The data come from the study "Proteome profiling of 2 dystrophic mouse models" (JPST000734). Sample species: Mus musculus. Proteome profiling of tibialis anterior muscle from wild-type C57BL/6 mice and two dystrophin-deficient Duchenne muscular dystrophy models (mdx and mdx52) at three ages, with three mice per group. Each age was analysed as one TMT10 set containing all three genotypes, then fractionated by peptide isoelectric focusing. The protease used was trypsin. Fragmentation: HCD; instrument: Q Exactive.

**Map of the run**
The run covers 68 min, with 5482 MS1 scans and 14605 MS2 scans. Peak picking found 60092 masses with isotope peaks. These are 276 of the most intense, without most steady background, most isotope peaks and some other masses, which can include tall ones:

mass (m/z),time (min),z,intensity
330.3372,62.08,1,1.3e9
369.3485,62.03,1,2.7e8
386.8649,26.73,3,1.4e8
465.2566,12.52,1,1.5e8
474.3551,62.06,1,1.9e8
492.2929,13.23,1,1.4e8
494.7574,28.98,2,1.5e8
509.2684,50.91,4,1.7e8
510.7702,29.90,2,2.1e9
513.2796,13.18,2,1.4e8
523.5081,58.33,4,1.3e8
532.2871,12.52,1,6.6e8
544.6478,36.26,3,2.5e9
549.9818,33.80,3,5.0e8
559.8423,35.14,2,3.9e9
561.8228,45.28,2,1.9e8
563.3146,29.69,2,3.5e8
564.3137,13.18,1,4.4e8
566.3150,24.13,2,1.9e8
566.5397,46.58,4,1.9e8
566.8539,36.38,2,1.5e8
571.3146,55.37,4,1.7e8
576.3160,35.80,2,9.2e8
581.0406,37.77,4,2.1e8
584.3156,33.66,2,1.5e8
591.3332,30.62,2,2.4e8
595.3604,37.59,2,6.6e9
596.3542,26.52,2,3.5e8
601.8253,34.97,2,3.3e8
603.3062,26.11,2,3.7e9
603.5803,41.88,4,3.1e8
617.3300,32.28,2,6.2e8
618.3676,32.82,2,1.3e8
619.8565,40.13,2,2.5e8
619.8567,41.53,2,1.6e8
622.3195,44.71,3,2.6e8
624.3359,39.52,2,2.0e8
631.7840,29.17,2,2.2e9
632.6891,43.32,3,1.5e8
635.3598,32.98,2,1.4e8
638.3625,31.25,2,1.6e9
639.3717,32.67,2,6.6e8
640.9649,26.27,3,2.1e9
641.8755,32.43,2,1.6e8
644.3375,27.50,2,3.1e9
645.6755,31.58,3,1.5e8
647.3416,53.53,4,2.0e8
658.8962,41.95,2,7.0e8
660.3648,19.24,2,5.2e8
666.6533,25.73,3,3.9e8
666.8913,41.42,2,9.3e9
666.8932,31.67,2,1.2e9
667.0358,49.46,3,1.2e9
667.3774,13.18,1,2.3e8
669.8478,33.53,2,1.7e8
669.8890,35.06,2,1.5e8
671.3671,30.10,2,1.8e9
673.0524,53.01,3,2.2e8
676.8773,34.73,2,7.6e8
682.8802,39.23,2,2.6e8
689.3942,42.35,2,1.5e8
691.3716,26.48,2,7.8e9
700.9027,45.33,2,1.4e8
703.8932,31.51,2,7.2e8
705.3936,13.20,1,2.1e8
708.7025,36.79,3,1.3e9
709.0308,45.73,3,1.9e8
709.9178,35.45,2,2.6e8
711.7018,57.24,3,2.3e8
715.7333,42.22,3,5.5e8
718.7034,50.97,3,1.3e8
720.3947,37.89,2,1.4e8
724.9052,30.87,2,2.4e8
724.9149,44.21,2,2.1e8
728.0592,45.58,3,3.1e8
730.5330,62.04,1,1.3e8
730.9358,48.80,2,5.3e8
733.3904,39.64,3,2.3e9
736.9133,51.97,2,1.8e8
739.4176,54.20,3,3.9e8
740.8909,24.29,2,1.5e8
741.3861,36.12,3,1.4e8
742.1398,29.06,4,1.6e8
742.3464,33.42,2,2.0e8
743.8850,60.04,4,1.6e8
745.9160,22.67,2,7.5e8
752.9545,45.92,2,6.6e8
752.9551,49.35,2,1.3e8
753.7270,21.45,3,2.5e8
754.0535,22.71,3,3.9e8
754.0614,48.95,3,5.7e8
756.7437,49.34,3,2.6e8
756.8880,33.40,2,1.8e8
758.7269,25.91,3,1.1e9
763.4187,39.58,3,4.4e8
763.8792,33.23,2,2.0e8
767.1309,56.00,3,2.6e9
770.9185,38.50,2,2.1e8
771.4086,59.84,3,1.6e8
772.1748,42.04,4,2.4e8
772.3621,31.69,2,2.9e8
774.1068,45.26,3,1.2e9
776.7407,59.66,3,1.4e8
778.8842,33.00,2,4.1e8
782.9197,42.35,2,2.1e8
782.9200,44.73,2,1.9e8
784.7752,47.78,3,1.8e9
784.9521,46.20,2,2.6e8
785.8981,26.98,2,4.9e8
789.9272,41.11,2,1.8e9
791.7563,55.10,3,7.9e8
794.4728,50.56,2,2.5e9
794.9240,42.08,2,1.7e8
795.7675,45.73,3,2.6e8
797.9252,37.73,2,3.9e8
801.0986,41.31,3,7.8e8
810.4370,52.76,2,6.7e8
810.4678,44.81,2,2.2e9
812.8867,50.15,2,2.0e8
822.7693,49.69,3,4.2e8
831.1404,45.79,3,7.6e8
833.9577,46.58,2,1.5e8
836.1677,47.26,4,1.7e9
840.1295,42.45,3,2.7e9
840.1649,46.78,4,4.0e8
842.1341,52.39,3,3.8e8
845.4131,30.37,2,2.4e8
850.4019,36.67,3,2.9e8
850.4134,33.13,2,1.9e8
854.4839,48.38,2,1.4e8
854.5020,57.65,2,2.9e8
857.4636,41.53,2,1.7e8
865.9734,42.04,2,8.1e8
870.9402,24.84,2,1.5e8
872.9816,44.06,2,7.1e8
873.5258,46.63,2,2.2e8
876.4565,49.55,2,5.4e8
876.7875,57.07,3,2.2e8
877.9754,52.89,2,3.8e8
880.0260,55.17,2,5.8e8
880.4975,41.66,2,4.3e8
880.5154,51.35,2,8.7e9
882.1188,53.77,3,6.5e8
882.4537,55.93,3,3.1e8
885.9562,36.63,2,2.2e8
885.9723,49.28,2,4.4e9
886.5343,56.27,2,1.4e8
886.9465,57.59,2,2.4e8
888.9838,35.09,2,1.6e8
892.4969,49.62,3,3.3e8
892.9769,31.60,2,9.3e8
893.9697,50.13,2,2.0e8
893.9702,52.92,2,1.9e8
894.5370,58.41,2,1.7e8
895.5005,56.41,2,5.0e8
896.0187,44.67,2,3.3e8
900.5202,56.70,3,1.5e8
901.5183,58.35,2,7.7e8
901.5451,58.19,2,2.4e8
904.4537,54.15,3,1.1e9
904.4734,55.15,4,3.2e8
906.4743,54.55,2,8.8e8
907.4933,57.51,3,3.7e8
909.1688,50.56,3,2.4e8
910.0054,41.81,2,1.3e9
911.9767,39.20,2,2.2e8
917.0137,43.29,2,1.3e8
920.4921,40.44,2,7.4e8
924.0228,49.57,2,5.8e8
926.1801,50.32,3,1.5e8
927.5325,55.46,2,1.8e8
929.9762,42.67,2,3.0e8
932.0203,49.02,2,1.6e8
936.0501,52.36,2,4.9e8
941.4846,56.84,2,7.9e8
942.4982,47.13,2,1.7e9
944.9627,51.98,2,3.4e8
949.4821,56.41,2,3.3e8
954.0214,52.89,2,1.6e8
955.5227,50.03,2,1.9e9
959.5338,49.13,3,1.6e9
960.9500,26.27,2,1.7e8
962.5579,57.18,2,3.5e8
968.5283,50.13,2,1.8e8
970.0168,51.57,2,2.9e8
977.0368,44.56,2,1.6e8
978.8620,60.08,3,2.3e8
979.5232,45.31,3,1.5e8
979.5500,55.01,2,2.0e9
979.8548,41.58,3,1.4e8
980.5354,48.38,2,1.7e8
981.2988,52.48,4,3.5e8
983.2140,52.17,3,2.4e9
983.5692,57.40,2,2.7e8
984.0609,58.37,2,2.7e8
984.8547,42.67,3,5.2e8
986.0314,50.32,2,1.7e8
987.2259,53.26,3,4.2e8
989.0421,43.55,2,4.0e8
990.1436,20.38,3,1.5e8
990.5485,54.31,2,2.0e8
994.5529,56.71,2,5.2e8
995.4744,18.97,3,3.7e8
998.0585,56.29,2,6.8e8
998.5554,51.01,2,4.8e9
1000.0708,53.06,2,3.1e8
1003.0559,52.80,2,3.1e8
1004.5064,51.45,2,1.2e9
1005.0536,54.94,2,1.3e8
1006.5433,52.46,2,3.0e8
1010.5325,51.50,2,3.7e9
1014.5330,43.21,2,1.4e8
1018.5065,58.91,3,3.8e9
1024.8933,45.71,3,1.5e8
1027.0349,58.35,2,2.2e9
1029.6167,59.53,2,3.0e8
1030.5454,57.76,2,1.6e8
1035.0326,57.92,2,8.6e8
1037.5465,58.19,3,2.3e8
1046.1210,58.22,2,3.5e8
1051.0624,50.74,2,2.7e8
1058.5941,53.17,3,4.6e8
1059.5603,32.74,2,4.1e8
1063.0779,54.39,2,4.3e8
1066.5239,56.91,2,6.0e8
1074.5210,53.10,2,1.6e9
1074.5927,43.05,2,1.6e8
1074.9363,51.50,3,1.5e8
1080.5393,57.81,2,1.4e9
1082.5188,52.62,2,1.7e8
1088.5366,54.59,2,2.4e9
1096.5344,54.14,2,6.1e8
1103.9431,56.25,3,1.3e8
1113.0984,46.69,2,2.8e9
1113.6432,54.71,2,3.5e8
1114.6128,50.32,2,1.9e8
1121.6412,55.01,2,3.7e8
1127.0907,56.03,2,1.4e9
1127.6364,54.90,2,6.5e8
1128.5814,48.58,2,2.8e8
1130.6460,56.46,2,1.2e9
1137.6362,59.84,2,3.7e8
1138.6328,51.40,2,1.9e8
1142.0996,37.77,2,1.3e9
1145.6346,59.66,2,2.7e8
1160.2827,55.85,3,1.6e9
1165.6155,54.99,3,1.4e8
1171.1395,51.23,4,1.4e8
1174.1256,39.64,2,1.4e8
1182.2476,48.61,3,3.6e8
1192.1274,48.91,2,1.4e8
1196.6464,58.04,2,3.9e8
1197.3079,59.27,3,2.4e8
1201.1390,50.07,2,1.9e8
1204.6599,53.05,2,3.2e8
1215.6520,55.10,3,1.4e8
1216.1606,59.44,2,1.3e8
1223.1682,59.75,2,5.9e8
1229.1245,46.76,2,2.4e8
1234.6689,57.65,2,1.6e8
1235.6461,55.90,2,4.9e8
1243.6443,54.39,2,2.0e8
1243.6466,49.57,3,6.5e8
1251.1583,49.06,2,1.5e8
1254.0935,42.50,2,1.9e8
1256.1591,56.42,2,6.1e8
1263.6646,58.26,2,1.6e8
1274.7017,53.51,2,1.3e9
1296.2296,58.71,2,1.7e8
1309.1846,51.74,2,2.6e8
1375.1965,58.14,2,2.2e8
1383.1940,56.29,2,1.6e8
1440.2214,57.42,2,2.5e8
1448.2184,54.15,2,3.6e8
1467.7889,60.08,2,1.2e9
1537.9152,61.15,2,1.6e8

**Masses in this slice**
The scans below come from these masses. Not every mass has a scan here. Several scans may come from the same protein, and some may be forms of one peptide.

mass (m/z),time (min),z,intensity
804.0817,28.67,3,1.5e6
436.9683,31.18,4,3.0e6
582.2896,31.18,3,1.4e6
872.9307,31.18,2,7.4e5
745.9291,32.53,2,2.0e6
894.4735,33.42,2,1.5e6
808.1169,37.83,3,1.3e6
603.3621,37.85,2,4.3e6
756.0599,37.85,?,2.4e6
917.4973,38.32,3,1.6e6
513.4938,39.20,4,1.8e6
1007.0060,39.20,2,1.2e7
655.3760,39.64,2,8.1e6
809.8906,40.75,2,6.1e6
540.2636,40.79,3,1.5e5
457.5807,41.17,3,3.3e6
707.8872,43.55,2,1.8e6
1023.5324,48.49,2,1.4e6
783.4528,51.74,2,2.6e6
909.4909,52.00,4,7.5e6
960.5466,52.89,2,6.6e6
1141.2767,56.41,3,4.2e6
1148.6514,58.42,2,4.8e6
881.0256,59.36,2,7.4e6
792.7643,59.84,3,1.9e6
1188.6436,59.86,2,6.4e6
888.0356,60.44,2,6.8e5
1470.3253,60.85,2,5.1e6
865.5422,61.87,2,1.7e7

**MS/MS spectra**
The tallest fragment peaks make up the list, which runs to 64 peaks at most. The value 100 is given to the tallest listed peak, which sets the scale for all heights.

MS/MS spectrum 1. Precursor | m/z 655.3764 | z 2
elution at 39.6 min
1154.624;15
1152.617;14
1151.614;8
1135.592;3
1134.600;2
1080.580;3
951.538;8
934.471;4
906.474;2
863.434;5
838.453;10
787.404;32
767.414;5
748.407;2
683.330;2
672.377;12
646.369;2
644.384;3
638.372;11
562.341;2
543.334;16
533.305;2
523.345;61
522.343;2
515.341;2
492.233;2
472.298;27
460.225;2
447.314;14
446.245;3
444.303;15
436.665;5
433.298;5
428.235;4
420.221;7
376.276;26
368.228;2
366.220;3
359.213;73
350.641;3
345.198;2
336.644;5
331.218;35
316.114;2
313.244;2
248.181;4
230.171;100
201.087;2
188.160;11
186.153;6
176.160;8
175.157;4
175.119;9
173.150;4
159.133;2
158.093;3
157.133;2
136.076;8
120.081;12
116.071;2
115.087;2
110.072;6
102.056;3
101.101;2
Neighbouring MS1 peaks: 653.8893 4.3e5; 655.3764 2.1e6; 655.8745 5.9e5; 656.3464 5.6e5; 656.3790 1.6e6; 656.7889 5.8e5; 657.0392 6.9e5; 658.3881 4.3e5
What each peak is:
376.276: y(1)
447.314: y(2)
562.341: y(3)
838.453: y(5)
951.538: y(6)
359.213: b(1)
472.298: b(2)
748.407: b(4)
863.434: b(5)
934.471: b(6)
331.218: a(1)
444.303: a(2)
906.474: a(6)
646.369: precursor-H2O^2+
316.114: EDA internal
102.056: imm. E
120.081: imm. F
230.171: intact tag
Peptide candidates:
- [+229.1629]-EIFEDAK[+229.1629] (very likely, 95%)
Protein: Collectin-12 (Colec12, Q8K4Q8)

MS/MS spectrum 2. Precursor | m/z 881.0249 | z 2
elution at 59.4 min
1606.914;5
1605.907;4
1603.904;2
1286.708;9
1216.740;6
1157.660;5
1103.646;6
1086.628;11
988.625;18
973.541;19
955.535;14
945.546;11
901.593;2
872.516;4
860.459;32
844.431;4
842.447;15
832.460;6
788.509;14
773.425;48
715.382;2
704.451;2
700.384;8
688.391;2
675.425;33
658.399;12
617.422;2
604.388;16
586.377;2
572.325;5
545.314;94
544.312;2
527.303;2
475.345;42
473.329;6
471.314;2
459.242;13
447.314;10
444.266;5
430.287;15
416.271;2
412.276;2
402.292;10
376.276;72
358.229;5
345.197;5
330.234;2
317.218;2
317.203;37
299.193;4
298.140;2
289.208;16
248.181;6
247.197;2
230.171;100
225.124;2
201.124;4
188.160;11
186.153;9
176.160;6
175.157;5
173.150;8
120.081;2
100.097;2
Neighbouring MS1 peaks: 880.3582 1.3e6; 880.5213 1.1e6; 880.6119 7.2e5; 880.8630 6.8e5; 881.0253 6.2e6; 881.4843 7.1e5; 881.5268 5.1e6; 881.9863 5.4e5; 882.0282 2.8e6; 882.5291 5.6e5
What each peak is:
376.276: y(1)
475.345: y(2)
604.388: y(3)
675.425: y(4)
788.509: y(5)
901.593: y(6)
988.625: y(7)
1103.646: y(8)
1216.740: y(9)
317.203: b(1)
430.287: b(2)
545.314: b(3)
658.399: b(4)
773.425: b(5)
860.459: b(6)
973.541: b(7)
1086.628: b(8)
1157.660: b(9)
1286.708: b(10)
586.377: y(3)-H2O
412.276: b(2)-H2O
527.303: b(3)-H2O
842.447: b(6)-H2O
955.535: b(7)-H2O
289.208: a(1)
402.292: a(2)
832.460: a(6)
945.546: a(7)
872.516: precursor-NH3^2+
201.124: SI internal
230.171: intact tag
Peptide candidates:
- [+229.1629]-SLDLDSIIAEVK[+229.1629] (near certain, 99%)
Protein: Keratin, type II cytoskeletal 1 (KRT1, P04264, Homo sapiens) (or a close relative), a common contaminant

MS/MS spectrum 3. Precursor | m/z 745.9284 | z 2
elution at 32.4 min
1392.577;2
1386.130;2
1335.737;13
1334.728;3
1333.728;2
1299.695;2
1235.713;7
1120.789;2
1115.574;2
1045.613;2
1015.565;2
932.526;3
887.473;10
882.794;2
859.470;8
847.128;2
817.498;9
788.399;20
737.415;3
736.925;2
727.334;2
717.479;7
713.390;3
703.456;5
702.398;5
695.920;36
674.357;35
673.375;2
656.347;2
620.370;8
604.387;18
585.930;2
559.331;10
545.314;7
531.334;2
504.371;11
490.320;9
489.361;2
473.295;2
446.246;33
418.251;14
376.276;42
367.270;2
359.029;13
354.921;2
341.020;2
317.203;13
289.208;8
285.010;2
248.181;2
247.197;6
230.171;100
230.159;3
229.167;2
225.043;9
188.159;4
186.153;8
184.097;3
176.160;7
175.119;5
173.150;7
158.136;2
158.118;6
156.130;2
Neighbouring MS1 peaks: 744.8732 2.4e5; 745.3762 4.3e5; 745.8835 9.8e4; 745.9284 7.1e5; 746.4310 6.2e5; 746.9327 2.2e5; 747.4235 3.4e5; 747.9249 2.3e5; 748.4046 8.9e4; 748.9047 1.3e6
What each peak is:
376.276: y(1)
604.387: y(2)
703.456: y(3)
817.498: y(4)
932.526: y(5)
1045.613: y(6)
317.203: b(1)
446.246: b(2)
559.331: b(3)
674.357: b(4)
788.399: b(5)
887.473: b(6)
1115.574: b(7)
656.347: b(4)-H2O
289.208: a(1)
418.251: a(2)
531.334: a(3)
859.470: a(6)
736.925: precursor-H2O^2+
737.415: precursor-NH3^2+
230.171: intact tag
Peptide candidates:
- [+229.1629]-SEIDNVK[+100.0160]K[+229.1629] (very likely, 90%)
Protein: Keratin, type II cytoskeletal 1 (KRT1, P04264, Homo sapiens) (or a close relative), a common contaminant

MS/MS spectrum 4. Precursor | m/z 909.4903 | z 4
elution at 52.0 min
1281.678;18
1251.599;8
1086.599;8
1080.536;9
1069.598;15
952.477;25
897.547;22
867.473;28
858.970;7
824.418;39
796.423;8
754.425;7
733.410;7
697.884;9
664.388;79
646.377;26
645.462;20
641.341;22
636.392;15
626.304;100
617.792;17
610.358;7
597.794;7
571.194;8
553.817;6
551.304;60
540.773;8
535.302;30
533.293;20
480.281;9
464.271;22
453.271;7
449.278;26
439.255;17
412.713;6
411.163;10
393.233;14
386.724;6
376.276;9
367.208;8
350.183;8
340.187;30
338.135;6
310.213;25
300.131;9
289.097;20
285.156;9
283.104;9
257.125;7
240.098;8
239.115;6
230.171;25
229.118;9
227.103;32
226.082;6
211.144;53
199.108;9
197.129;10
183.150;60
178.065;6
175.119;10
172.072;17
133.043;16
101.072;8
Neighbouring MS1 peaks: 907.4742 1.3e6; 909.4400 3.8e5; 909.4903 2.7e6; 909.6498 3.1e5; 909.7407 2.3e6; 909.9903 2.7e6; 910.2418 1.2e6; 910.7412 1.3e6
What each peak is:
175.119: y(1)
645.462: y(3)
897.547: y(5)
449.278: y(5)^2+
1069.598: y(7)
535.302: y(7)^2+
1281.678: y(9)
641.341: y(9)^2+
697.884: y(10)^2+
754.425: y(11)^2+
867.473: y(13)^2+
1086.599: y(17)^2+
393.233: b(1)
464.271: b(2)
551.304: b(3)
664.388: b(4)
824.418: b(5)
952.477: b(6)
1080.536: b(7)
1251.599: b(9)
533.293: b(3)-H2O
646.377: b(4)-H2O
636.392: a(4)
796.423: a(5)
172.072: NG internal
183.150: PI-CO internal
197.129: VP internal
199.108: EP-CO internal
211.144: PI internal
227.103: EP internal
229.118: VE internal
257.125: QQ internal
285.156: NGI internal
289.097: C[+57.0215]Q internal
300.131: QNG internal
310.213: IVP internal
340.187: PEI internal
439.255: PIVE internal
453.271: PEIL internal
101.072: imm. Q
133.043: imm. C(cam)
230.171: intact tag
Peptide candidates:
- [+229.1629]-YASIC[+57.0215]QQNGIVPIVEPEILPDGDHDLK[+229.1629]R (near certain, 99%)
Protein: Fructose-bisphosphate aldolase A (Aldoa, P05064) (or a close relative)

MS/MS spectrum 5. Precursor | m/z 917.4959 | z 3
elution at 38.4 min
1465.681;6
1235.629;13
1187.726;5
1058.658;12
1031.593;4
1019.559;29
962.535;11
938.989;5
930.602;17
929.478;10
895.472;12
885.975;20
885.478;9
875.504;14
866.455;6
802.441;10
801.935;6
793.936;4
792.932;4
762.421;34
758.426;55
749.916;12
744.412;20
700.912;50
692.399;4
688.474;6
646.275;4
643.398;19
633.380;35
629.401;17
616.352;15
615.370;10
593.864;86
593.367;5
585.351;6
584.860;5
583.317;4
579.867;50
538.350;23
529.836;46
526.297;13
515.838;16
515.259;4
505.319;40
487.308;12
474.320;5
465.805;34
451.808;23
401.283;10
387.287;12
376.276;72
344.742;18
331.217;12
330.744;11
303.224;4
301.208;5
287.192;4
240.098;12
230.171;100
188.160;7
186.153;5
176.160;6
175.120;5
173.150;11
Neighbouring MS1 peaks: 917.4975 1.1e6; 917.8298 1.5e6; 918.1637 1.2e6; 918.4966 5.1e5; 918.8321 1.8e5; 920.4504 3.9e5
What each peak is:
376.276: y(1)
505.319: y(2)
633.380: y(3)
762.421: y(4)
875.504: y(5)
962.535: y(6)
1019.559: y(7)
1235.629: y(9)
1465.681: y(11)
331.217: b(1)
688.474: b(2)
344.742: b(2)^2+
401.283: b(3)^2+
930.602: b(4)
465.805: b(4)^2+
1058.658: b(5)
529.836: b(5)^2+
593.864: b(6)^2+
643.398: b(7)^2+
700.912: b(8)^2+
758.426: b(9)^2+
801.935: b(10)^2+
866.455: b(11)^2+
487.308: y(2)-H2O
615.370: y(3)-H2O
616.352: y(3)-NH3
744.412: y(4)-H2O
584.860: b(6)-H2O^2+
585.351: b(6)-NH3^2+
692.399: b(8)-NH3^2+
749.916: b(9)-NH3^2+
792.932: b(10)-H2O^2+
885.975: b(12)-H2O^2+
929.478: b(13)-H2O^2+
303.224: a(1)
230.171: intact tag
802.441: b(10)^2+ isotope
Peptide candidates:
- [+229.1629]-TK[+229.1629]LEQQVDDSEGSLEQEK[+229.1629] (likely, 75%)

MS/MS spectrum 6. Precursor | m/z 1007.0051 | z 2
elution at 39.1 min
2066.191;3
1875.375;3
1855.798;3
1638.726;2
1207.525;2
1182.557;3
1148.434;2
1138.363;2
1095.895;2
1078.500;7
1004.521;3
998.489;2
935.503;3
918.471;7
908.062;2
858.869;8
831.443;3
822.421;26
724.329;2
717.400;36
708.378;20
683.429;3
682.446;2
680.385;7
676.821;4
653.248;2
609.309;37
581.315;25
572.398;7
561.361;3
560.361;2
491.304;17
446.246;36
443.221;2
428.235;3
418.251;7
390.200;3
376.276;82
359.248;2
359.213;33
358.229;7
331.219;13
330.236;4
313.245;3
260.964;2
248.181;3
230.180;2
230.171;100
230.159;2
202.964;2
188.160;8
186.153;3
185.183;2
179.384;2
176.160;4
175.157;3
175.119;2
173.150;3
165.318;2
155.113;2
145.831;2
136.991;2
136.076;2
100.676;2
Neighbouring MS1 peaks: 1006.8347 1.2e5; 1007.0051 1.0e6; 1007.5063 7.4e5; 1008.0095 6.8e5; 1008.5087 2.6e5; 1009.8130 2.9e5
What each peak is:
376.276: y(1)
491.304: y(2)
717.400: y(4)
831.443: y(5)
918.471: y(6)
1078.500: y(7)
359.213: b(1)
446.246: b(2)
609.309: b(3)
708.378: b(4)
822.421: b(5)
935.503: b(6)
1182.557: b(8)
359.248: y(1)-NH3
428.235: b(2)-H2O
331.219: a(1)
418.251: a(2)
581.315: a(3)
680.385: a(4)
998.489: precursor-NH3^2+
136.076: imm. Y
230.171: intact tag
Peptide candidates:
- [+229.1629]-ESYVNLC[+57.0215]SNPEDK[+229.1629] (near certain, 99%)
Protein: Cullin-5 (Cul5, Q9D5V5)

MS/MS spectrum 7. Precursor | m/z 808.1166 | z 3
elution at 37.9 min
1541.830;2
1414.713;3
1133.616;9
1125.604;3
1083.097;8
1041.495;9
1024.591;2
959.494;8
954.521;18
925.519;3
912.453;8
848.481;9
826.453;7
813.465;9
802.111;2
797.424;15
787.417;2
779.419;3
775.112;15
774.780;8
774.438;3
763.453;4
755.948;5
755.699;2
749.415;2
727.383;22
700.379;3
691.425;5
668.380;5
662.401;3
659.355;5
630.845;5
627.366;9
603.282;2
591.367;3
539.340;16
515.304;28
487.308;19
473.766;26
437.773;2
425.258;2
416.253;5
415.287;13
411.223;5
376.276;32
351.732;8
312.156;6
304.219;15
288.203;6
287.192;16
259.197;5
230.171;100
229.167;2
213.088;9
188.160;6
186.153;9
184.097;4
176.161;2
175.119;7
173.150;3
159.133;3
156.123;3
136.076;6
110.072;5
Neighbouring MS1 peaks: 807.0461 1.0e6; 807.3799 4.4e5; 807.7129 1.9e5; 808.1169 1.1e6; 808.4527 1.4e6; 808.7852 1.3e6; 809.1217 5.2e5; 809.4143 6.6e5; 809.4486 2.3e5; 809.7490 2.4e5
What each peak is:
376.276: y(1)
539.340: y(2)
668.380: y(3)
797.424: y(4)
912.453: y(5)
1041.495: y(6)
749.415: y(8)^2+
848.481: y(10)^2+
954.521: y(12)^2+
287.192: b(1)
515.304: b(2)
727.383: b(4)
826.453: b(5)
925.519: b(6)
1024.591: b(7)
691.425: b(8)^2+
755.948: b(9)^2+
813.465: b(10)^2+
779.419: y(4)-H2O
259.197: a(1)
487.308: a(2)
802.111: precursor-H2O^3+
213.088: PD internal
312.156: PDV internal
411.223: PDVV internal
136.076: imm. Y
230.171: intact tag
Peptide candidates:
- [+229.1629]-GK[+100.0160]PDVVVK[+229.1629]EDEEYK[+229.1629] (very likely, 90%)
Protein: Acetyl-CoA acetyltransferase, mitochondrial (Acat1, Q8QZT1)

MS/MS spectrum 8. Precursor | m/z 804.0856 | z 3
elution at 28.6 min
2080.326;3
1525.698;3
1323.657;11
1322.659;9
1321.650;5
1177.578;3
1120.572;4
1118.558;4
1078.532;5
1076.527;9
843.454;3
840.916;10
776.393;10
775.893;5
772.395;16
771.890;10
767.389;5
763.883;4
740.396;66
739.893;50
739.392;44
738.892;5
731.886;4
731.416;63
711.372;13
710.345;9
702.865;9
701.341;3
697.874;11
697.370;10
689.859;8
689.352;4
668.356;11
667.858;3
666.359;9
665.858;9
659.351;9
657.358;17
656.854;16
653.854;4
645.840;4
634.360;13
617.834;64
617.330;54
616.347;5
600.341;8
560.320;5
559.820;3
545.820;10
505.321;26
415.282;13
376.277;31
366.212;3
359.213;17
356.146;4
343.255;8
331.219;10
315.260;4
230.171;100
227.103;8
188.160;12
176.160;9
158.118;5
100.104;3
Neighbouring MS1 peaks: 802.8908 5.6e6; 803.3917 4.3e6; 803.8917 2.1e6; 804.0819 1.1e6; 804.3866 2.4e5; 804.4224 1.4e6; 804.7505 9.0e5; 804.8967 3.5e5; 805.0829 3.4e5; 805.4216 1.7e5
What each peak is:
376.277: y(1)
505.321: y(2)
634.360: y(3)
731.416: y(4)
366.212: y(4)^2+
1076.527: y(7)
1177.578: y(8)
343.255: b(1)
415.282: b(3)^2+
559.820: b(5)^2+
617.330: b(6)^2+
667.858: b(7)^2+
711.372: b(8)^2+
775.893: b(9)^2+
616.347: y(3)-H2O
659.351: b(7)-NH3^2+
702.865: b(8)-NH3^2+
767.389: b(9)-NH3^2+
315.260: a(1)
356.146: EEP internal
230.171: intact tag
617.834: b(6)^2+ isotope
Peptide candidates:
- [+229.1629]-LK[+229.1629]EC[+57.0215]EDTSEEPEEK[+229.1629] (near certain, 99%)
Protein: Large neutral amino acids transporter small subunit 4 (Slc43a2, Q8CGA3)

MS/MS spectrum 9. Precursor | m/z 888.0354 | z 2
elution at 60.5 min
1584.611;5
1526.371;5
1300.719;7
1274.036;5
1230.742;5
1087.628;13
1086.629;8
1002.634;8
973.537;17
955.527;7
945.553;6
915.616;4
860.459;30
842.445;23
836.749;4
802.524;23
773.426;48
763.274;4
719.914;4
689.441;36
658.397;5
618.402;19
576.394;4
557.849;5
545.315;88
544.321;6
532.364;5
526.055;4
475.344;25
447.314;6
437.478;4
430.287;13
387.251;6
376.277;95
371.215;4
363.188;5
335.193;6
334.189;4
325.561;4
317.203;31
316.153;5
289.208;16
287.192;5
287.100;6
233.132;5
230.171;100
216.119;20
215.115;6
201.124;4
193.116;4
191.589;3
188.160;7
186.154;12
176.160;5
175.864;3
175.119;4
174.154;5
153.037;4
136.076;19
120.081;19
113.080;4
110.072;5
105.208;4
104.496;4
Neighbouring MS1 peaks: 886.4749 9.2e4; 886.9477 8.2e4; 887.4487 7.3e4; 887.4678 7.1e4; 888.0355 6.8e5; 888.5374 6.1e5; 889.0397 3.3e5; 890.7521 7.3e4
Against scan 2, the neutral mass is about 14.02 Da heavier. Recurring here: that scan's b(3), b(4), b(5), b(6), b(7), b(8), y(1) and y(2). Moved by the same mass: scan 2's b(10) to 1300.719, y(3) to 618.402, y(4) to 689.441, y(5) to 802.524, y(6) to 915.616.
What each peak is:
376.277: y(1)
475.344: y(2)
618.402: y(3)
689.441: y(4)
802.524: y(5)
915.616: y(6)
1002.634: y(7)
1230.742: y(9)
317.203: b(1)
430.287: b(2)
545.315: b(3)
658.397: b(4)
773.426: b(5)
860.459: b(6)
973.537: b(7)
1086.629: b(8)
1300.719: b(10)
842.445: b(6)-H2O
955.527: b(7)-H2O
289.208: a(1)
945.553: a(7)
201.124: SI internal
316.153: LDS internal
230.171: intact tag
Peptide candidates:
- [+229.1629]-SLDLDSIIAE[+14.0157]VK[+229.1629] (very likely, 90%)
Protein: Keratin, type II cytoskeletal 1 (KRT1, P04264, Homo sapiens) (or a close relative), a common contaminant

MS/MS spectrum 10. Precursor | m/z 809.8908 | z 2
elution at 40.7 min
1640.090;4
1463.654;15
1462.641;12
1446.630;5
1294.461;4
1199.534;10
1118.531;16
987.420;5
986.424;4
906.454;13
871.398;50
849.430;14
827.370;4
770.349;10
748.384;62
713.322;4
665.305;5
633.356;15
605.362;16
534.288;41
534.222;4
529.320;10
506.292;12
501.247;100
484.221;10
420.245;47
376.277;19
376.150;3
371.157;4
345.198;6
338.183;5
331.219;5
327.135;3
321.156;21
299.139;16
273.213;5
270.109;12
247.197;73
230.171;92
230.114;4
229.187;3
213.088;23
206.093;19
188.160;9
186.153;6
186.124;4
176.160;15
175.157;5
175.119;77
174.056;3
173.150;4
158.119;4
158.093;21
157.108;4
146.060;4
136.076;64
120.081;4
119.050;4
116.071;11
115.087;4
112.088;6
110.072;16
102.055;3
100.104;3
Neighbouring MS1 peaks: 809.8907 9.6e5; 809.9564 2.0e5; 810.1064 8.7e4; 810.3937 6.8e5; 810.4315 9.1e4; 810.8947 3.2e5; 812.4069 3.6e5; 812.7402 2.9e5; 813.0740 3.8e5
What each peak is:
175.119: y(1)
338.183: y(2)
501.247: y(3)
713.322: y(5)
770.349: y(6)
871.398: y(7)
986.424: y(8)
1199.534: y(10)
420.245: b(1)
534.288: b(2)
633.356: b(3)
748.384: b(4)
849.430: b(5)
906.454: b(6)
1118.531: b(8)
157.108: y(1)-H2O
158.093: y(1)-NH3
321.156: y(2)-NH3
484.221: y(3)-NH3
506.292: a(2)
605.362: a(3)
213.088: PD internal
270.109: GPD internal
299.139: YY-CO internal
327.135: YY internal
371.157: DTGP internal
376.150: PDY internal
112.088: imm. R-NH3
136.076: imm. Y
230.171: intact tag
987.420: y(8) isotope
Peptide candidates:
- [+229.1629]-W[+3.9949]NVDTGPDYYR (very likely, 90%)
Protein: Dual specificity phosphatase 29 (Dusp29, Q8BK84)

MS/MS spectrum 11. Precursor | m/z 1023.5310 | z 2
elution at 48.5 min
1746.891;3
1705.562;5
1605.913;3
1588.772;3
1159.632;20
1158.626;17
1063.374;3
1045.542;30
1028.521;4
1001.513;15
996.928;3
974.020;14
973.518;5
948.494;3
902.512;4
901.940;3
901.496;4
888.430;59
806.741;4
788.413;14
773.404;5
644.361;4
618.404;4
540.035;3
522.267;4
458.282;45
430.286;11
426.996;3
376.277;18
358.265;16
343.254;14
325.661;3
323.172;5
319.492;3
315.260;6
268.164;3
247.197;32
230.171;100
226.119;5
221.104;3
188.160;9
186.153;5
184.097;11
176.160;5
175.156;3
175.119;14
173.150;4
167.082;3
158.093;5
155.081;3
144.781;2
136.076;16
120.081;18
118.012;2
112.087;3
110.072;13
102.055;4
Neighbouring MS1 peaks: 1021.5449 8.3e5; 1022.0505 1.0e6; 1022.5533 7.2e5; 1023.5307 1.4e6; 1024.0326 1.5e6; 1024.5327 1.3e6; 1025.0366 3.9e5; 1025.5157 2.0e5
What each peak is:
175.119: y(1)
948.494: y(8)
1045.542: y(9)
1158.626: y(10)
1588.772: y(13)
458.282: b(1)
644.361: b(2)
773.404: b(3)
888.430: b(4)
1001.513: b(5)
158.093: y(1)-NH3
1028.521: y(9)-NH3
430.286: a(1)
973.518: a(5)
323.172: PPQ internal
522.267: PPQAQ internal
102.055: imm. E
112.087: imm. R-NH3
136.076: imm. Y
230.171: intact tag
1159.632: y(10) isotope
Peptide candidates:
- [+229.1629]-K[+100.0160]WEDLPPQAQSYVR (very likely, 90%)
Protein: Adenylosuccinate synthetase isozyme 1 (Adss1, P28650)

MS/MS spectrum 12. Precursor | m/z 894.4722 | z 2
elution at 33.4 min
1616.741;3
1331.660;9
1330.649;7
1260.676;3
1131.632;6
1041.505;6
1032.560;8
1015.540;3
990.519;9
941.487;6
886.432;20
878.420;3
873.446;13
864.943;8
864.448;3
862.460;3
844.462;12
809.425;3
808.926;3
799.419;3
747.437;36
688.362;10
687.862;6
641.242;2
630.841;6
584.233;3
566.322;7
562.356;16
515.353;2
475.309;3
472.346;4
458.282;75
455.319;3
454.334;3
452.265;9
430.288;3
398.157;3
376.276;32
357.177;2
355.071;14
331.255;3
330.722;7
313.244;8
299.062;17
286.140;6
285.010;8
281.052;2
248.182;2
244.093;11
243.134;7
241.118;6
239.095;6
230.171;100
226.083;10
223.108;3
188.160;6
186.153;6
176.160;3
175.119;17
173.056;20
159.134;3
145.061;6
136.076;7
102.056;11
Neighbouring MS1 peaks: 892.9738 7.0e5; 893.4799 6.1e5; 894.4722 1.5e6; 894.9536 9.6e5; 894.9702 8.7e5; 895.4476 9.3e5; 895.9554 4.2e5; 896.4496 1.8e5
What each peak is:
376.276: y(1)
562.356: y(2)
747.437: y(4)
862.460: y(5)
990.519: y(7)
1330.649: y(10)
458.282: b(1)
1041.505: b(7)
844.462: y(5)-H2O
430.288: a(1)
244.093: GAD internal
584.233: PNEGAD internal
102.056: imm. E
230.171: intact tag
1331.660: y(10) isotope
Peptide candidates:
- [+229.1629]-K[+100.0160]PNEGADGQWK[+229.1629] (very likely, 90%)
Protein: SERPINE1 mRNA-binding protein 1 (Serbp1, Q9CY58)

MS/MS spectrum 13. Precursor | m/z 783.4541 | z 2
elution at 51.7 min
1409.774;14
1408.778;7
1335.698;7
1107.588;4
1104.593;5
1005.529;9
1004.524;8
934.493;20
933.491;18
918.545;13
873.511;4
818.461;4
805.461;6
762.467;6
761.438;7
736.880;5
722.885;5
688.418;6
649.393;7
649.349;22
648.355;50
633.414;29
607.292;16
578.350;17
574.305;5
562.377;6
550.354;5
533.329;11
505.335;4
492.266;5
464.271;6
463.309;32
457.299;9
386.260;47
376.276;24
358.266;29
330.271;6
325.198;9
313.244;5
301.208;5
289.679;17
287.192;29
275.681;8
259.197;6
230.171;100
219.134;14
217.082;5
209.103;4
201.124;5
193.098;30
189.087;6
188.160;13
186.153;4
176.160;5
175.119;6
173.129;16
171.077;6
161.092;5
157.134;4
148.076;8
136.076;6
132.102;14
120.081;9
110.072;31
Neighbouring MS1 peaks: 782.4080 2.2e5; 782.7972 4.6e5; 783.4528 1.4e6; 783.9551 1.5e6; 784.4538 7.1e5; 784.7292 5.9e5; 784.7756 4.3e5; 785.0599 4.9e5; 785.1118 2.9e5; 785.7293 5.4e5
What each peak is:
376.276: y(1)
463.309: y(2)
562.377: y(3)
633.414: y(4)
805.461: y(6)
918.545: y(7)
287.192: b(1)
386.260: b(2)
533.329: b(3)
648.355: b(4)
761.438: b(5)
818.461: b(6)
933.491: b(7)
1004.524: b(8)
259.197: a(1)
358.266: a(2)
505.335: a(3)
120.081: imm. F
230.171: intact tag
934.493: b(7) isotope
1005.529: b(8) isotope
Peptide candidates:
- [+229.1629]-GVFDLGDAVSK[+229.1629] (near certain, 99%)
Protein: Complement C4-B (C4b, P01029)

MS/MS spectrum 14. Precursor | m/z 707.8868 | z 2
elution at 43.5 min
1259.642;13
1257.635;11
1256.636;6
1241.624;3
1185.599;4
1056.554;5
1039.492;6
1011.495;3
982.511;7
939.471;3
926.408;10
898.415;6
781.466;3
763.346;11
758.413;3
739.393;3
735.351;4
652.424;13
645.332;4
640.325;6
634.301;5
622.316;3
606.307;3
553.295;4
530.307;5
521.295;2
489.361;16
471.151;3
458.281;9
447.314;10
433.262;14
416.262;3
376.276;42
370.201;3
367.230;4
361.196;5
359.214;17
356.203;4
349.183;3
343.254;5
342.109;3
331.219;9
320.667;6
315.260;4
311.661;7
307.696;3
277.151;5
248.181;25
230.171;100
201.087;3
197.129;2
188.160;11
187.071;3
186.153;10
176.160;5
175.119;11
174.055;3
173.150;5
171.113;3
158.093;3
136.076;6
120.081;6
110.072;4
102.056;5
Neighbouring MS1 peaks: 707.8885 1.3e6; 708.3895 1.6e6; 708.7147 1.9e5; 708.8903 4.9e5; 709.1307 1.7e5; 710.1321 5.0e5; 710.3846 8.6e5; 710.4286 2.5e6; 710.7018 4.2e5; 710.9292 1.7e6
What each peak is:
376.276: y(1)
489.361: y(2)
652.424: y(3)
781.466: y(4)
1056.554: y(6)
359.214: b(1)
634.301: b(3)
763.346: b(4)
926.408: b(5)
1039.492: b(6)
982.511: y(5)-NH3
331.219: a(1)
606.307: a(3)
735.351: a(4)
898.415: a(5)
1011.495: a(6)
102.056: imm. E
136.076: imm. Y
230.171: intact tag
Peptide candidates:
- [+229.1629]-EGW[+31.9898]EYLK[+229.1629] (very likely, 90%)
Protein: MICOS complex subunit MIC13 (Micos13, Q8R404)

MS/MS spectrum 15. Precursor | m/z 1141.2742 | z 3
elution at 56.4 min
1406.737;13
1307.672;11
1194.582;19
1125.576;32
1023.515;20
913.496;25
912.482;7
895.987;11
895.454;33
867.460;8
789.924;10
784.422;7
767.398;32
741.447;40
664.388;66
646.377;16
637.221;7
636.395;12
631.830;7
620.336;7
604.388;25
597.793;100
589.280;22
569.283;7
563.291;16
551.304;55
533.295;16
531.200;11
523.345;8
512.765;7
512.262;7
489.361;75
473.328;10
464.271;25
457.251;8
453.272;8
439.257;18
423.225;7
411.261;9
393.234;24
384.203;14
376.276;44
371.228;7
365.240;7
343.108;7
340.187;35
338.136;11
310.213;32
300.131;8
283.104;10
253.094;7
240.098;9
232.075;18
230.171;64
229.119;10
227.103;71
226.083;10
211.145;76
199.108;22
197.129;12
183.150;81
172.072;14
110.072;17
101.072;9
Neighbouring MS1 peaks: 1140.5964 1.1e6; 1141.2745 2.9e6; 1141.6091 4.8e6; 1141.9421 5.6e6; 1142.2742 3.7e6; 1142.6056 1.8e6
Compared with scan 4, this peptide measures about 213.13 Da lighter. The peaks in common include scan 4's b(1), b(2), b(3) and b(4).
What each peak is:
376.276: y(1)
489.361: y(2)
604.388: y(3)
741.447: y(4)
371.228: y(4)^2+
913.496: y(6)
457.251: y(6)^2+
1125.576: y(8)
563.291: y(8)^2+
393.234: b(1)
464.271: b(2)
551.304: b(3)
664.388: b(4)
767.398: b(5)
895.454: b(6)
1023.515: b(7)
1194.582: b(9)
1307.672: b(10)
1406.737: b(11)
533.295: b(3)-H2O
646.377: b(4)-H2O
365.240: a(1)
636.395: a(4)
867.460: a(6)
172.072: NG internal
183.150: PI-CO internal
197.129: VP internal
199.108: EP-CO internal
211.145: PI internal
227.103: EP internal
229.119: VE internal
232.075: CQ internal
253.094: DH internal
300.131: QNG internal
310.213: IVP internal
340.187: PEI internal
439.257: PIVE internal
453.272: PEIL internal
637.221: PDGDHD internal
101.072: imm. Q
110.072: imm. H
230.171: intact tag
Peptide candidates:
- [+229.1629]-YASICQQNGIVPIVEPEILPDGDHDLK[+229.1629] (near certain, 99%)
Protein: Fructose-bisphosphate aldolase A (Aldoa, P05064) (or a close relative)

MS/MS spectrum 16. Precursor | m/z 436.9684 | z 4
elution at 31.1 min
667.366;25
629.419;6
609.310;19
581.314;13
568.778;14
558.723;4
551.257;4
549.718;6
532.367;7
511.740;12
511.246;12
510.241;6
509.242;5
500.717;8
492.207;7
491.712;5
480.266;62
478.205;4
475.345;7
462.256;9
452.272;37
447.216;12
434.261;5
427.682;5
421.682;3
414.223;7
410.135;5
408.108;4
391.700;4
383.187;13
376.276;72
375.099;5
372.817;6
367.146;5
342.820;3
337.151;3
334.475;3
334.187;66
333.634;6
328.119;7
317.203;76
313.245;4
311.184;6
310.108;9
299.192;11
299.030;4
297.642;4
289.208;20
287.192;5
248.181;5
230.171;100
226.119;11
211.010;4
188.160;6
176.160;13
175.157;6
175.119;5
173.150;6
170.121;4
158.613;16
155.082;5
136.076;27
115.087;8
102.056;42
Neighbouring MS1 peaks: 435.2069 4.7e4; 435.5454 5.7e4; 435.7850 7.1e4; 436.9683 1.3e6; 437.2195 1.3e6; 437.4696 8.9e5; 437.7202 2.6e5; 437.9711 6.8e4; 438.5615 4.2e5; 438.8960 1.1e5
What each peak is:
376.276: y(1)
475.345: y(2)
532.367: y(3)
629.419: y(4)
391.700: y(5)^2+
568.778: y(8)^2+
317.203: b(1)
480.266: b(2)
609.310: b(3)
383.187: y(5)-NH3^2+
447.216: y(6)-H2O^2+
511.246: y(7)-H2O^2+
511.740: y(7)-NH3^2+
462.256: b(2)-H2O
289.208: a(1)
452.272: a(2)
581.314: a(3)
155.082: PG internal
226.119: PQ internal
102.056: imm. E
136.076: imm. Y
230.171: intact tag
Peptide candidates:
- [+229.1629]-SYEPQEDPGVK[+229.1629] with a calcium ion in place of two protons (+37.947 Da); the site is not settled (very likely, 90%)
Protein: Transaldolase (Taldo1, Q93092)

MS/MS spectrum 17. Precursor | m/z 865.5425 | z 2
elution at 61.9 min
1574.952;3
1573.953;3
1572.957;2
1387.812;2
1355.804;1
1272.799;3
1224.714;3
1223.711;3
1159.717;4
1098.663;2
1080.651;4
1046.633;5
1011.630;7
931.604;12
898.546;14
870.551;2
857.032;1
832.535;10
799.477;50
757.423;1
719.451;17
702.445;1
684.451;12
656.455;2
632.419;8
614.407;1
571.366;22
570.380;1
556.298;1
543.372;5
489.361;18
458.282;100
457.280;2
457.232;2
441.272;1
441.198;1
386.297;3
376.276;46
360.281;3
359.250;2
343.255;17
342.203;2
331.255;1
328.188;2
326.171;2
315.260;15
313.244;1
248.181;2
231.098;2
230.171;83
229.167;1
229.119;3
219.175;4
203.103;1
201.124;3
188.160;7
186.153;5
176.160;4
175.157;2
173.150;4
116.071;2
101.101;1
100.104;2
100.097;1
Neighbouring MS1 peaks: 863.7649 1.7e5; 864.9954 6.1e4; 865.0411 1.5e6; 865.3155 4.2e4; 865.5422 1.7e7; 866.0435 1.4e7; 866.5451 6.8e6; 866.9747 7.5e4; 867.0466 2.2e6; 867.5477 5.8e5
What each peak is:
376.276: y(1)
489.361: y(2)
632.419: y(3)
719.451: y(4)
832.535: y(5)
931.604: y(6)
1046.633: y(7)
1159.717: y(8)
1272.799: y(9)
343.255: b(1)
458.282: b(2)
571.366: b(3)
684.451: b(4)
799.477: b(5)
898.546: b(6)
1011.630: b(7)
1098.663: b(8)
359.250: y(1)-NH3
614.407: y(3)-H2O
1080.651: b(8)-H2O
1223.711: b(9)-H2O
315.260: a(1)
543.372: a(3)
656.455: a(4)
870.551: a(6)
857.032: precursor-NH3^2+
201.124: LS internal
203.103: SE[+14.0157]-CO internal
229.119: DI internal
231.098: SE[+14.0157] internal
328.188: LDV internal
342.203: DIL internal
441.272: ILDV internal
457.232: DILD internal
230.171: intact tag
1224.714: b(9)-H2O isotope
Peptide candidates:
- [+229.1629]-LDILDVLSE[+14.0157]IK[+229.1629] (very likely, 90%)
Protein: Adenylosuccinate synthetase isozyme 1 (Adss1, P28650)

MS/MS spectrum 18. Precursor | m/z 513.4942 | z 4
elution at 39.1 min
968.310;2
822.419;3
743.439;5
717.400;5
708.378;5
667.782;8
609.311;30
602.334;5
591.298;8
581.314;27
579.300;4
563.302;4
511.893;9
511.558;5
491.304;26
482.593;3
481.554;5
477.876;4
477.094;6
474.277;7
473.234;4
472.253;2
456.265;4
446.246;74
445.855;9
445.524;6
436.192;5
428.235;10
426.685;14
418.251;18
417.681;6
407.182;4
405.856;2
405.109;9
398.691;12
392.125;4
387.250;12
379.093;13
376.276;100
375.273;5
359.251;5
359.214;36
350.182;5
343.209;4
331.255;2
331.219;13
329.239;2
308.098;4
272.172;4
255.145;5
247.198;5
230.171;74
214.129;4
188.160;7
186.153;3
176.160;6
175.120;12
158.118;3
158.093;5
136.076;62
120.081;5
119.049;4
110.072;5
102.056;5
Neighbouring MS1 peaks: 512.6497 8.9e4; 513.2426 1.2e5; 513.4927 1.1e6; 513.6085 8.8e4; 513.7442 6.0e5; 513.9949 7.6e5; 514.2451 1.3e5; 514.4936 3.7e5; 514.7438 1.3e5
Against scan 6, the neutral mass is about 37.95 Da heavier. Shared peaks include scan 6's b(1), b(2), b(3), b(4), b(5), y(1) and y(2).
What each peak is:
376.276: y(1)
491.304: y(2)
359.214: b(1)
446.246: b(2)
609.311: b(3)
708.378: b(4)
822.419: b(5)
359.251: y(1)-NH3
474.277: y(2)-NH3
426.685: y(5)-NH3^2+
428.235: b(2)-H2O
591.298: b(3)-H2O
331.219: a(1)
418.251: a(2)
581.314: a(3)
379.093: NPE[+37.9469] internal
102.056: imm. E
136.076: imm. Y
230.171: intact tag
Peptide candidates:
- [+229.1629]-ESYVNLC[+57.0215]SNPEDK[+229.1629] and a calcium ion in place of two protons (+37.947 Da), position not fixed by the fragments (very likely, 90%)
Protein: Cullin-5 (Cul5, Q9D5V5)

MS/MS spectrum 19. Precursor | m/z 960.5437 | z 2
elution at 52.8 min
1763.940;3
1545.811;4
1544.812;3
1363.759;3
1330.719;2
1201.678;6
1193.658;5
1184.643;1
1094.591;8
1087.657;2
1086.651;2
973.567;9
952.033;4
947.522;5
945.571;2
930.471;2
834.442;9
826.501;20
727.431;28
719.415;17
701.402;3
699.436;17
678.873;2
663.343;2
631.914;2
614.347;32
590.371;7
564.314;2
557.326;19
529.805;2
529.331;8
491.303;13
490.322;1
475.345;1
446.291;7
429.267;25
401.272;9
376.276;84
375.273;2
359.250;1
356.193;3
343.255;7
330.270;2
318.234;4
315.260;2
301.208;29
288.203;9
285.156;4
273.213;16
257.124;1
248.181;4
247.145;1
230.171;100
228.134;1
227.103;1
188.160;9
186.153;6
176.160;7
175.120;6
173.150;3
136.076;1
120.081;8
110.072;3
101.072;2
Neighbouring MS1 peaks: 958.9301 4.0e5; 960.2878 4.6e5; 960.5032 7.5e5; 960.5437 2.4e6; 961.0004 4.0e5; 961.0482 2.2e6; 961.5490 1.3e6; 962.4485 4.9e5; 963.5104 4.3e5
What each peak is:
376.276: y(1)
491.303: y(2)
590.371: y(3)
719.415: y(4)
834.442: y(5)
947.522: y(6)
1094.591: y(7)
1193.658: y(8)
1363.759: y(10)
301.208: b(1)
429.267: b(2)
557.326: b(3)
614.347: b(4)
727.431: b(5)
826.501: b(6)
973.567: b(7)
1086.651: b(8)
1201.678: b(9)
1330.719: b(10)
1544.812: b(12)
359.250: y(1)-NH3
701.402: y(4)-H2O
1184.643: b(9)-NH3
273.213: a(1)
401.272: a(2)
529.331: a(3)
699.436: a(5)
945.571: a(7)
952.033: precursor-NH3^2+
247.145: VF internal
257.124: QQ internal
101.072: imm. Q
120.081: imm. F
230.171: intact tag
1087.657: b(8) isotope
1545.811: b(12) isotope
Peptide candidates:
- [+229.1629]-AQQGIVFLDEVDK[+229.1629] (near certain, 99%)
Protein: ATP-dependent clpX-like chaperone, mitochondrial (Clpx, Q9JHS4)

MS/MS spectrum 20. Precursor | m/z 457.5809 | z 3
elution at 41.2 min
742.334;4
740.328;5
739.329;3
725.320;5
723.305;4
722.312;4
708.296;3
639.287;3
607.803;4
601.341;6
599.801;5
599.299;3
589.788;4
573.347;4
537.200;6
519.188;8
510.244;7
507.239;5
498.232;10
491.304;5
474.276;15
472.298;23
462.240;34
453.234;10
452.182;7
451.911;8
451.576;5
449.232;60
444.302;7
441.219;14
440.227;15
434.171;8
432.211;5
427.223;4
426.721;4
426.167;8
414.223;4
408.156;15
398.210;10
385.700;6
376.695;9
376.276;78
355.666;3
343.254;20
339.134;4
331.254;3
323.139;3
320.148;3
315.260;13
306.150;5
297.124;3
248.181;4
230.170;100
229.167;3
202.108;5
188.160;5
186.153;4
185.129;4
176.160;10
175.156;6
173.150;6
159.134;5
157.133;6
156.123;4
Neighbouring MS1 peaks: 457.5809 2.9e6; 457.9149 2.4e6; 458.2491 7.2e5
What each peak is:
376.276: y(1)
491.304: y(2)
343.254: b(1)
510.244: b(2)
639.287: b(3)
474.276: y(2)-NH3
315.260: a(1)
451.576: precursor-H2O^3+
230.170: intact tag
451.911: precursor-H2O^3+ isotope
Peptide candidates:
- [+229.1629]-IEEALGDK[+229.1629] + a calcium ion in place of two protons (+37.947 Da) (site open) (very likely, 90%)
Protein: Beta-enolase (Eno3, P21550)

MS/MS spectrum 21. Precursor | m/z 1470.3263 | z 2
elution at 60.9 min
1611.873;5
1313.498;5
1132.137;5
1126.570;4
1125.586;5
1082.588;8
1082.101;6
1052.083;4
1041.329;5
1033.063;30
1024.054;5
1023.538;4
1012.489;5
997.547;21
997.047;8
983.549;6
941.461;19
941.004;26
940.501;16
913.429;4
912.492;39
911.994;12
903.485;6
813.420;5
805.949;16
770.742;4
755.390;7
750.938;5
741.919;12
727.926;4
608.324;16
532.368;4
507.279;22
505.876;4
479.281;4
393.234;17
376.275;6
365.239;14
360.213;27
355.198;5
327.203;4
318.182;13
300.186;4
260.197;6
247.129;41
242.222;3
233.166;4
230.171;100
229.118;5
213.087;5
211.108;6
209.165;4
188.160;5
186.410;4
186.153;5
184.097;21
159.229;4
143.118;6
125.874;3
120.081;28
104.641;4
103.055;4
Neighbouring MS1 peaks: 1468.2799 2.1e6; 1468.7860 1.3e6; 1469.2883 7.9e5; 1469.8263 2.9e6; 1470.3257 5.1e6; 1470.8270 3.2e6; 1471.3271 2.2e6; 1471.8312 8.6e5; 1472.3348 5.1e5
What each peak is:
376.275: y(1)
393.234: b(1)
507.279: b(2)
608.324: b(3)
755.390: b(4)
941.461: b(6)
1012.489: b(7)
1125.586: b(8)
365.239: a(1)
479.281: a(2)
318.182: GIF internal
327.203: AVVG internal
120.081: imm. F
230.171: intact tag
Peptide candidates:
- [+229.1629]-YNTFGEALK[+100.0160]QPDGIAVVGIFLK[+229.1629] with an M+1 precursor (toss-up, 40%)
Protein: Carbonic anhydrase 3 (Ca3, P16015), if the peptide is right

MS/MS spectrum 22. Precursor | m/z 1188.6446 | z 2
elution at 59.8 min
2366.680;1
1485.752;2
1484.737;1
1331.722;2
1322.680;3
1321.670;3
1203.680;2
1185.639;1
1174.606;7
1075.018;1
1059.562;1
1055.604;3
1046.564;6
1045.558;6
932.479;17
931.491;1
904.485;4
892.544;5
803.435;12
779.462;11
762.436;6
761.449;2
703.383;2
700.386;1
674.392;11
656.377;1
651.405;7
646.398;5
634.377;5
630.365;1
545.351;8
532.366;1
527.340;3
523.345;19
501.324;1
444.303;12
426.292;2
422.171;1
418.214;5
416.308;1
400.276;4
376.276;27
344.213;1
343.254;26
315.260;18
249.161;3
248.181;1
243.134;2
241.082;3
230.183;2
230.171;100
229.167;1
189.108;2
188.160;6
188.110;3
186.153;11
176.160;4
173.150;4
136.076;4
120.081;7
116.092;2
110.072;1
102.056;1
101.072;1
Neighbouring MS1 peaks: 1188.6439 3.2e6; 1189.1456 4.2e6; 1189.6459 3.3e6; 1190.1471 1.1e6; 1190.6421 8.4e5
What each peak is:
376.276: y(1)
523.345: y(2)
651.405: y(3)
779.462: y(4)
892.544: y(5)
1055.604: y(6)
1331.722: y(8)
343.254: b(1)
444.303: b(2)
545.351: b(3)
674.392: b(4)
803.435: b(5)
932.479: b(6)
1045.558: b(7)
1174.606: b(8)
1321.670: b(9)
1484.737: b(10)
634.377: y(3)-NH3
761.449: y(4)-H2O
762.436: y(4)-NH3
426.292: b(2)-H2O
527.340: b(3)-H2O
656.377: b(4)-H2O
315.260: a(1)
416.308: a(2)
646.398: a(4)
904.485: a(6)
243.134: EI internal
101.072: imm. Q
102.056: imm. E
120.081: imm. F
136.076: imm. Y
230.171: intact tag
1046.564: b(7) isotope
1322.680: b(9) isotope
1485.752: b(10) isotope
Peptide candidates:
- [+229.1629]-ITTEEEIEFYIQQFK[+229.1629] (near certain, 99%)
Protein: Bifunctional epoxide hydrolase 2 (Ephx2, P34914)

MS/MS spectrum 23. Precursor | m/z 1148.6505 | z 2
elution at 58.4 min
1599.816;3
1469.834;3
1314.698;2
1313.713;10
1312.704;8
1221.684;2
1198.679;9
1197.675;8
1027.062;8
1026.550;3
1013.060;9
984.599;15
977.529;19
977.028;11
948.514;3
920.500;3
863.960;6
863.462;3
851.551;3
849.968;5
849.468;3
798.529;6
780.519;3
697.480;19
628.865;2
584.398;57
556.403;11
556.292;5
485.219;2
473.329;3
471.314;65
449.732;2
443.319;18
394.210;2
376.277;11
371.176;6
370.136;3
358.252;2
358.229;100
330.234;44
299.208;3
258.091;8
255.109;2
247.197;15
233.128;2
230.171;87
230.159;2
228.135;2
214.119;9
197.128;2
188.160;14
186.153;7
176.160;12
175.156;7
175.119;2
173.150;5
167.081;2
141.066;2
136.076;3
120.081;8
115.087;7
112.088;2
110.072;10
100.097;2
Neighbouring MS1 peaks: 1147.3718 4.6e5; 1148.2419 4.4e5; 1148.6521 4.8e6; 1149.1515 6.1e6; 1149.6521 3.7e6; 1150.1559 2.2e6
What each peak is:
1197.675: y(11)
1312.704: y(12)
1599.816: y(15)
358.229: b(1)
471.314: b(2)
584.398: b(3)
697.480: b(4)
798.529: b(5)
984.599: b(7)
863.462: b(13)^2+
948.514: b(15)^2+
977.028: b(16)^2+
1026.550: b(17)^2+
780.519: b(5)-H2O
851.551: b(6)-H2O
330.234: a(1)
443.319: a(2)
556.403: a(3)
214.119: VN internal
228.135: IGG internal
258.091: PC[+57.0215] internal
371.176: PC[+57.0215]I internal
485.219: NPC[+57.0215]I internal
112.088: imm. R-NH3
230.171: intact tag
977.529: b(16)^2+ isotope
1198.679: y(11) isotope
1313.713: y(12) isotope
Peptide candidates:
- [+229.1629]-QLLLTADDRVNPC[+57.0215]IGGVIL (near certain, 98%)
Protein: Fructose-bisphosphate aldolase A (Aldoa, P05064)

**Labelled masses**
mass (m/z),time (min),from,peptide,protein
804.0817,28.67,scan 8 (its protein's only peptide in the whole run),[+229.1629]-LK[+229.1629]EC[+57.0215]EDTSEEPEEK[+229.1629],Slc43a2 (rests on one peptide)
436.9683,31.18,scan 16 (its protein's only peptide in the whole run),"[+229.1629]-SYEPQEDPGVK[+229.1629] and a calcium ion in place of two protons (+37.947 Da), position not fixed by the fragments",Taldo1 (rests on one peptide)
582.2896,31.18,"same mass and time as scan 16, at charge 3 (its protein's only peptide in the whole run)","[+229.1629]-SYEPQEDPGVK[+229.1629] and a calcium ion in place of two protons (+37.947 Da), position not fixed by the fragments",Taldo1 (rests on one peptide)
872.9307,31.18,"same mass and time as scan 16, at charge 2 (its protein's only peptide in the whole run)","[+229.1629]-SYEPQEDPGVK[+229.1629], carrying a calcium ion in place of two protons (+37.947 Da) at an undetermined site",Taldo1 (rests on one peptide)
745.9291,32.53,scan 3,[+229.1629]-SEIDNVK[+100.0160]K[+229.1629],"KRT1 of Homo sapiens (or a close relative), a contaminant"
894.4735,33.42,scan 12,[+229.1629]-K[+100.0160]PNEGADGQWK[+229.1629],Serbp1
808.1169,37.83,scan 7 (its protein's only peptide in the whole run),[+229.1629]-GK[+100.0160]PDVVVK[+229.1629]EDEEYK[+229.1629],Acat1 (rests on one peptide)
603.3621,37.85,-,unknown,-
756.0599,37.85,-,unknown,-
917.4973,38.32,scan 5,[+229.1629]-TK[+229.1629]LEQQVDDSEGSLEQEK[+229.1629] (uncertain),-
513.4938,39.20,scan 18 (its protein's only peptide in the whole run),"[+229.1629]-ESYVNLC[+57.0215]SNPEDK[+229.1629], carrying a calcium ion in place of two protons (+37.947 Da) at an undetermined site",Cul5 (rests on one peptide)
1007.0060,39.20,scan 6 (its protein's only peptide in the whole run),[+229.1629]-ESYVNLC[+57.0215]SNPEDK[+229.1629],Cul5 (rests on one peptide)
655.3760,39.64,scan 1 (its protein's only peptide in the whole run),[+229.1629]-EIFEDAK[+229.1629],Colec12 (rests on one peptide)
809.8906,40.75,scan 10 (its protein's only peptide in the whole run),[+229.1629]-W[+3.9949]NVDTGPDYYR,Dusp29 (rests on one peptide)
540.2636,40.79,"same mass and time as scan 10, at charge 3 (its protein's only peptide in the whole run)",[+229.1629]-W[+3.9949]NVDTGPDYYR,Dusp29 (rests on one peptide)
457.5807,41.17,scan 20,[+229.1629]-IEEALGDK[+229.1629] with a calcium ion in place of two protons (+37.947 Da) (unlocalised),Eno3
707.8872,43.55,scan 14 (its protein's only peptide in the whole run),[+229.1629]-EGW[+31.9898]EYLK[+229.1629],Micos13 (rests on one peptide)
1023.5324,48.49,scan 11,[+229.1629]-K[+100.0160]WEDLPPQAQSYVR,Adss1
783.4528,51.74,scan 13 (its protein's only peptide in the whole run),[+229.1629]-GVFDLGDAVSK[+229.1629],C4b (rests on one peptide)
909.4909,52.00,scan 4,[+229.1629]-YASIC[+57.0215]QQNGIVPIVEPEILPDGDHDLK[+229.1629]R,Aldoa (or a close relative)
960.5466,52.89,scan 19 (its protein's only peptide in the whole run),[+229.1629]-AQQGIVFLDEVDK[+229.1629],Clpx (rests on one peptide)
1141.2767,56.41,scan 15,[+229.1629]-YASICQQNGIVPIVEPEILPDGDHDLK[+229.1629],Aldoa (or a close relative)
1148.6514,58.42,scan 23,[+229.1629]-QLLLTADDRVNPC[+57.0215]IGGVIL,Aldoa
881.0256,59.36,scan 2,[+229.1629]-SLDLDSIIAEVK[+229.1629],"KRT1 of Homo sapiens (or a close relative), a contaminant"
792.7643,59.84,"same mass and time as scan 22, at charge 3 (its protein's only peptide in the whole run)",[+229.1629]-ITTEEEIEFYIQQFK[+229.1629],Ephx2 (rests on one peptide)
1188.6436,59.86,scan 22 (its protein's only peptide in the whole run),[+229.1629]-ITTEEEIEFYIQQFK[+229.1629],Ephx2 (rests on one peptide)
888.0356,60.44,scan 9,[+229.1629]-SLDLDSIIAE[+14.0157]VK[+229.1629],"KRT1 of Homo sapiens (or a close relative), a contaminant"
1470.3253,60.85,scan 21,[+229.1629]-YNTFGEALK[+100.0160]QPDGIAVVGIFLK[+229.1629] with an M+1 precursor (only a guess),"Ca3, if the peptide is right"
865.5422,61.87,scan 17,[+229.1629]-LDILDVLSE[+14.0157]IK[+229.1629],Adss1

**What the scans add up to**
- Scans 2, 3 and 9: 2 peptides of Keratin, type II cytoskeletal 1 (KRT1, P04264, Homo sapiens), a common contaminant. These scans cover residues 344-355 and 410-417 of its 644 residues. 1 of the peptides could also come from a close relative.
- Scans 4, 15 and 23: 3 peptides of Fructose-bisphosphate aldolase A (Aldoa, P05064). These scans cover residues 61-79 and 174-201 of its 364 residues. 2 of the peptides could also come from a close relative.
- Scans 11 and 17: 2 peptides of Adenylosuccinate synthetase isozyme 1 (Adss1, P28650). These scans cover residues 364-374 and 418-431 of its 457 residues.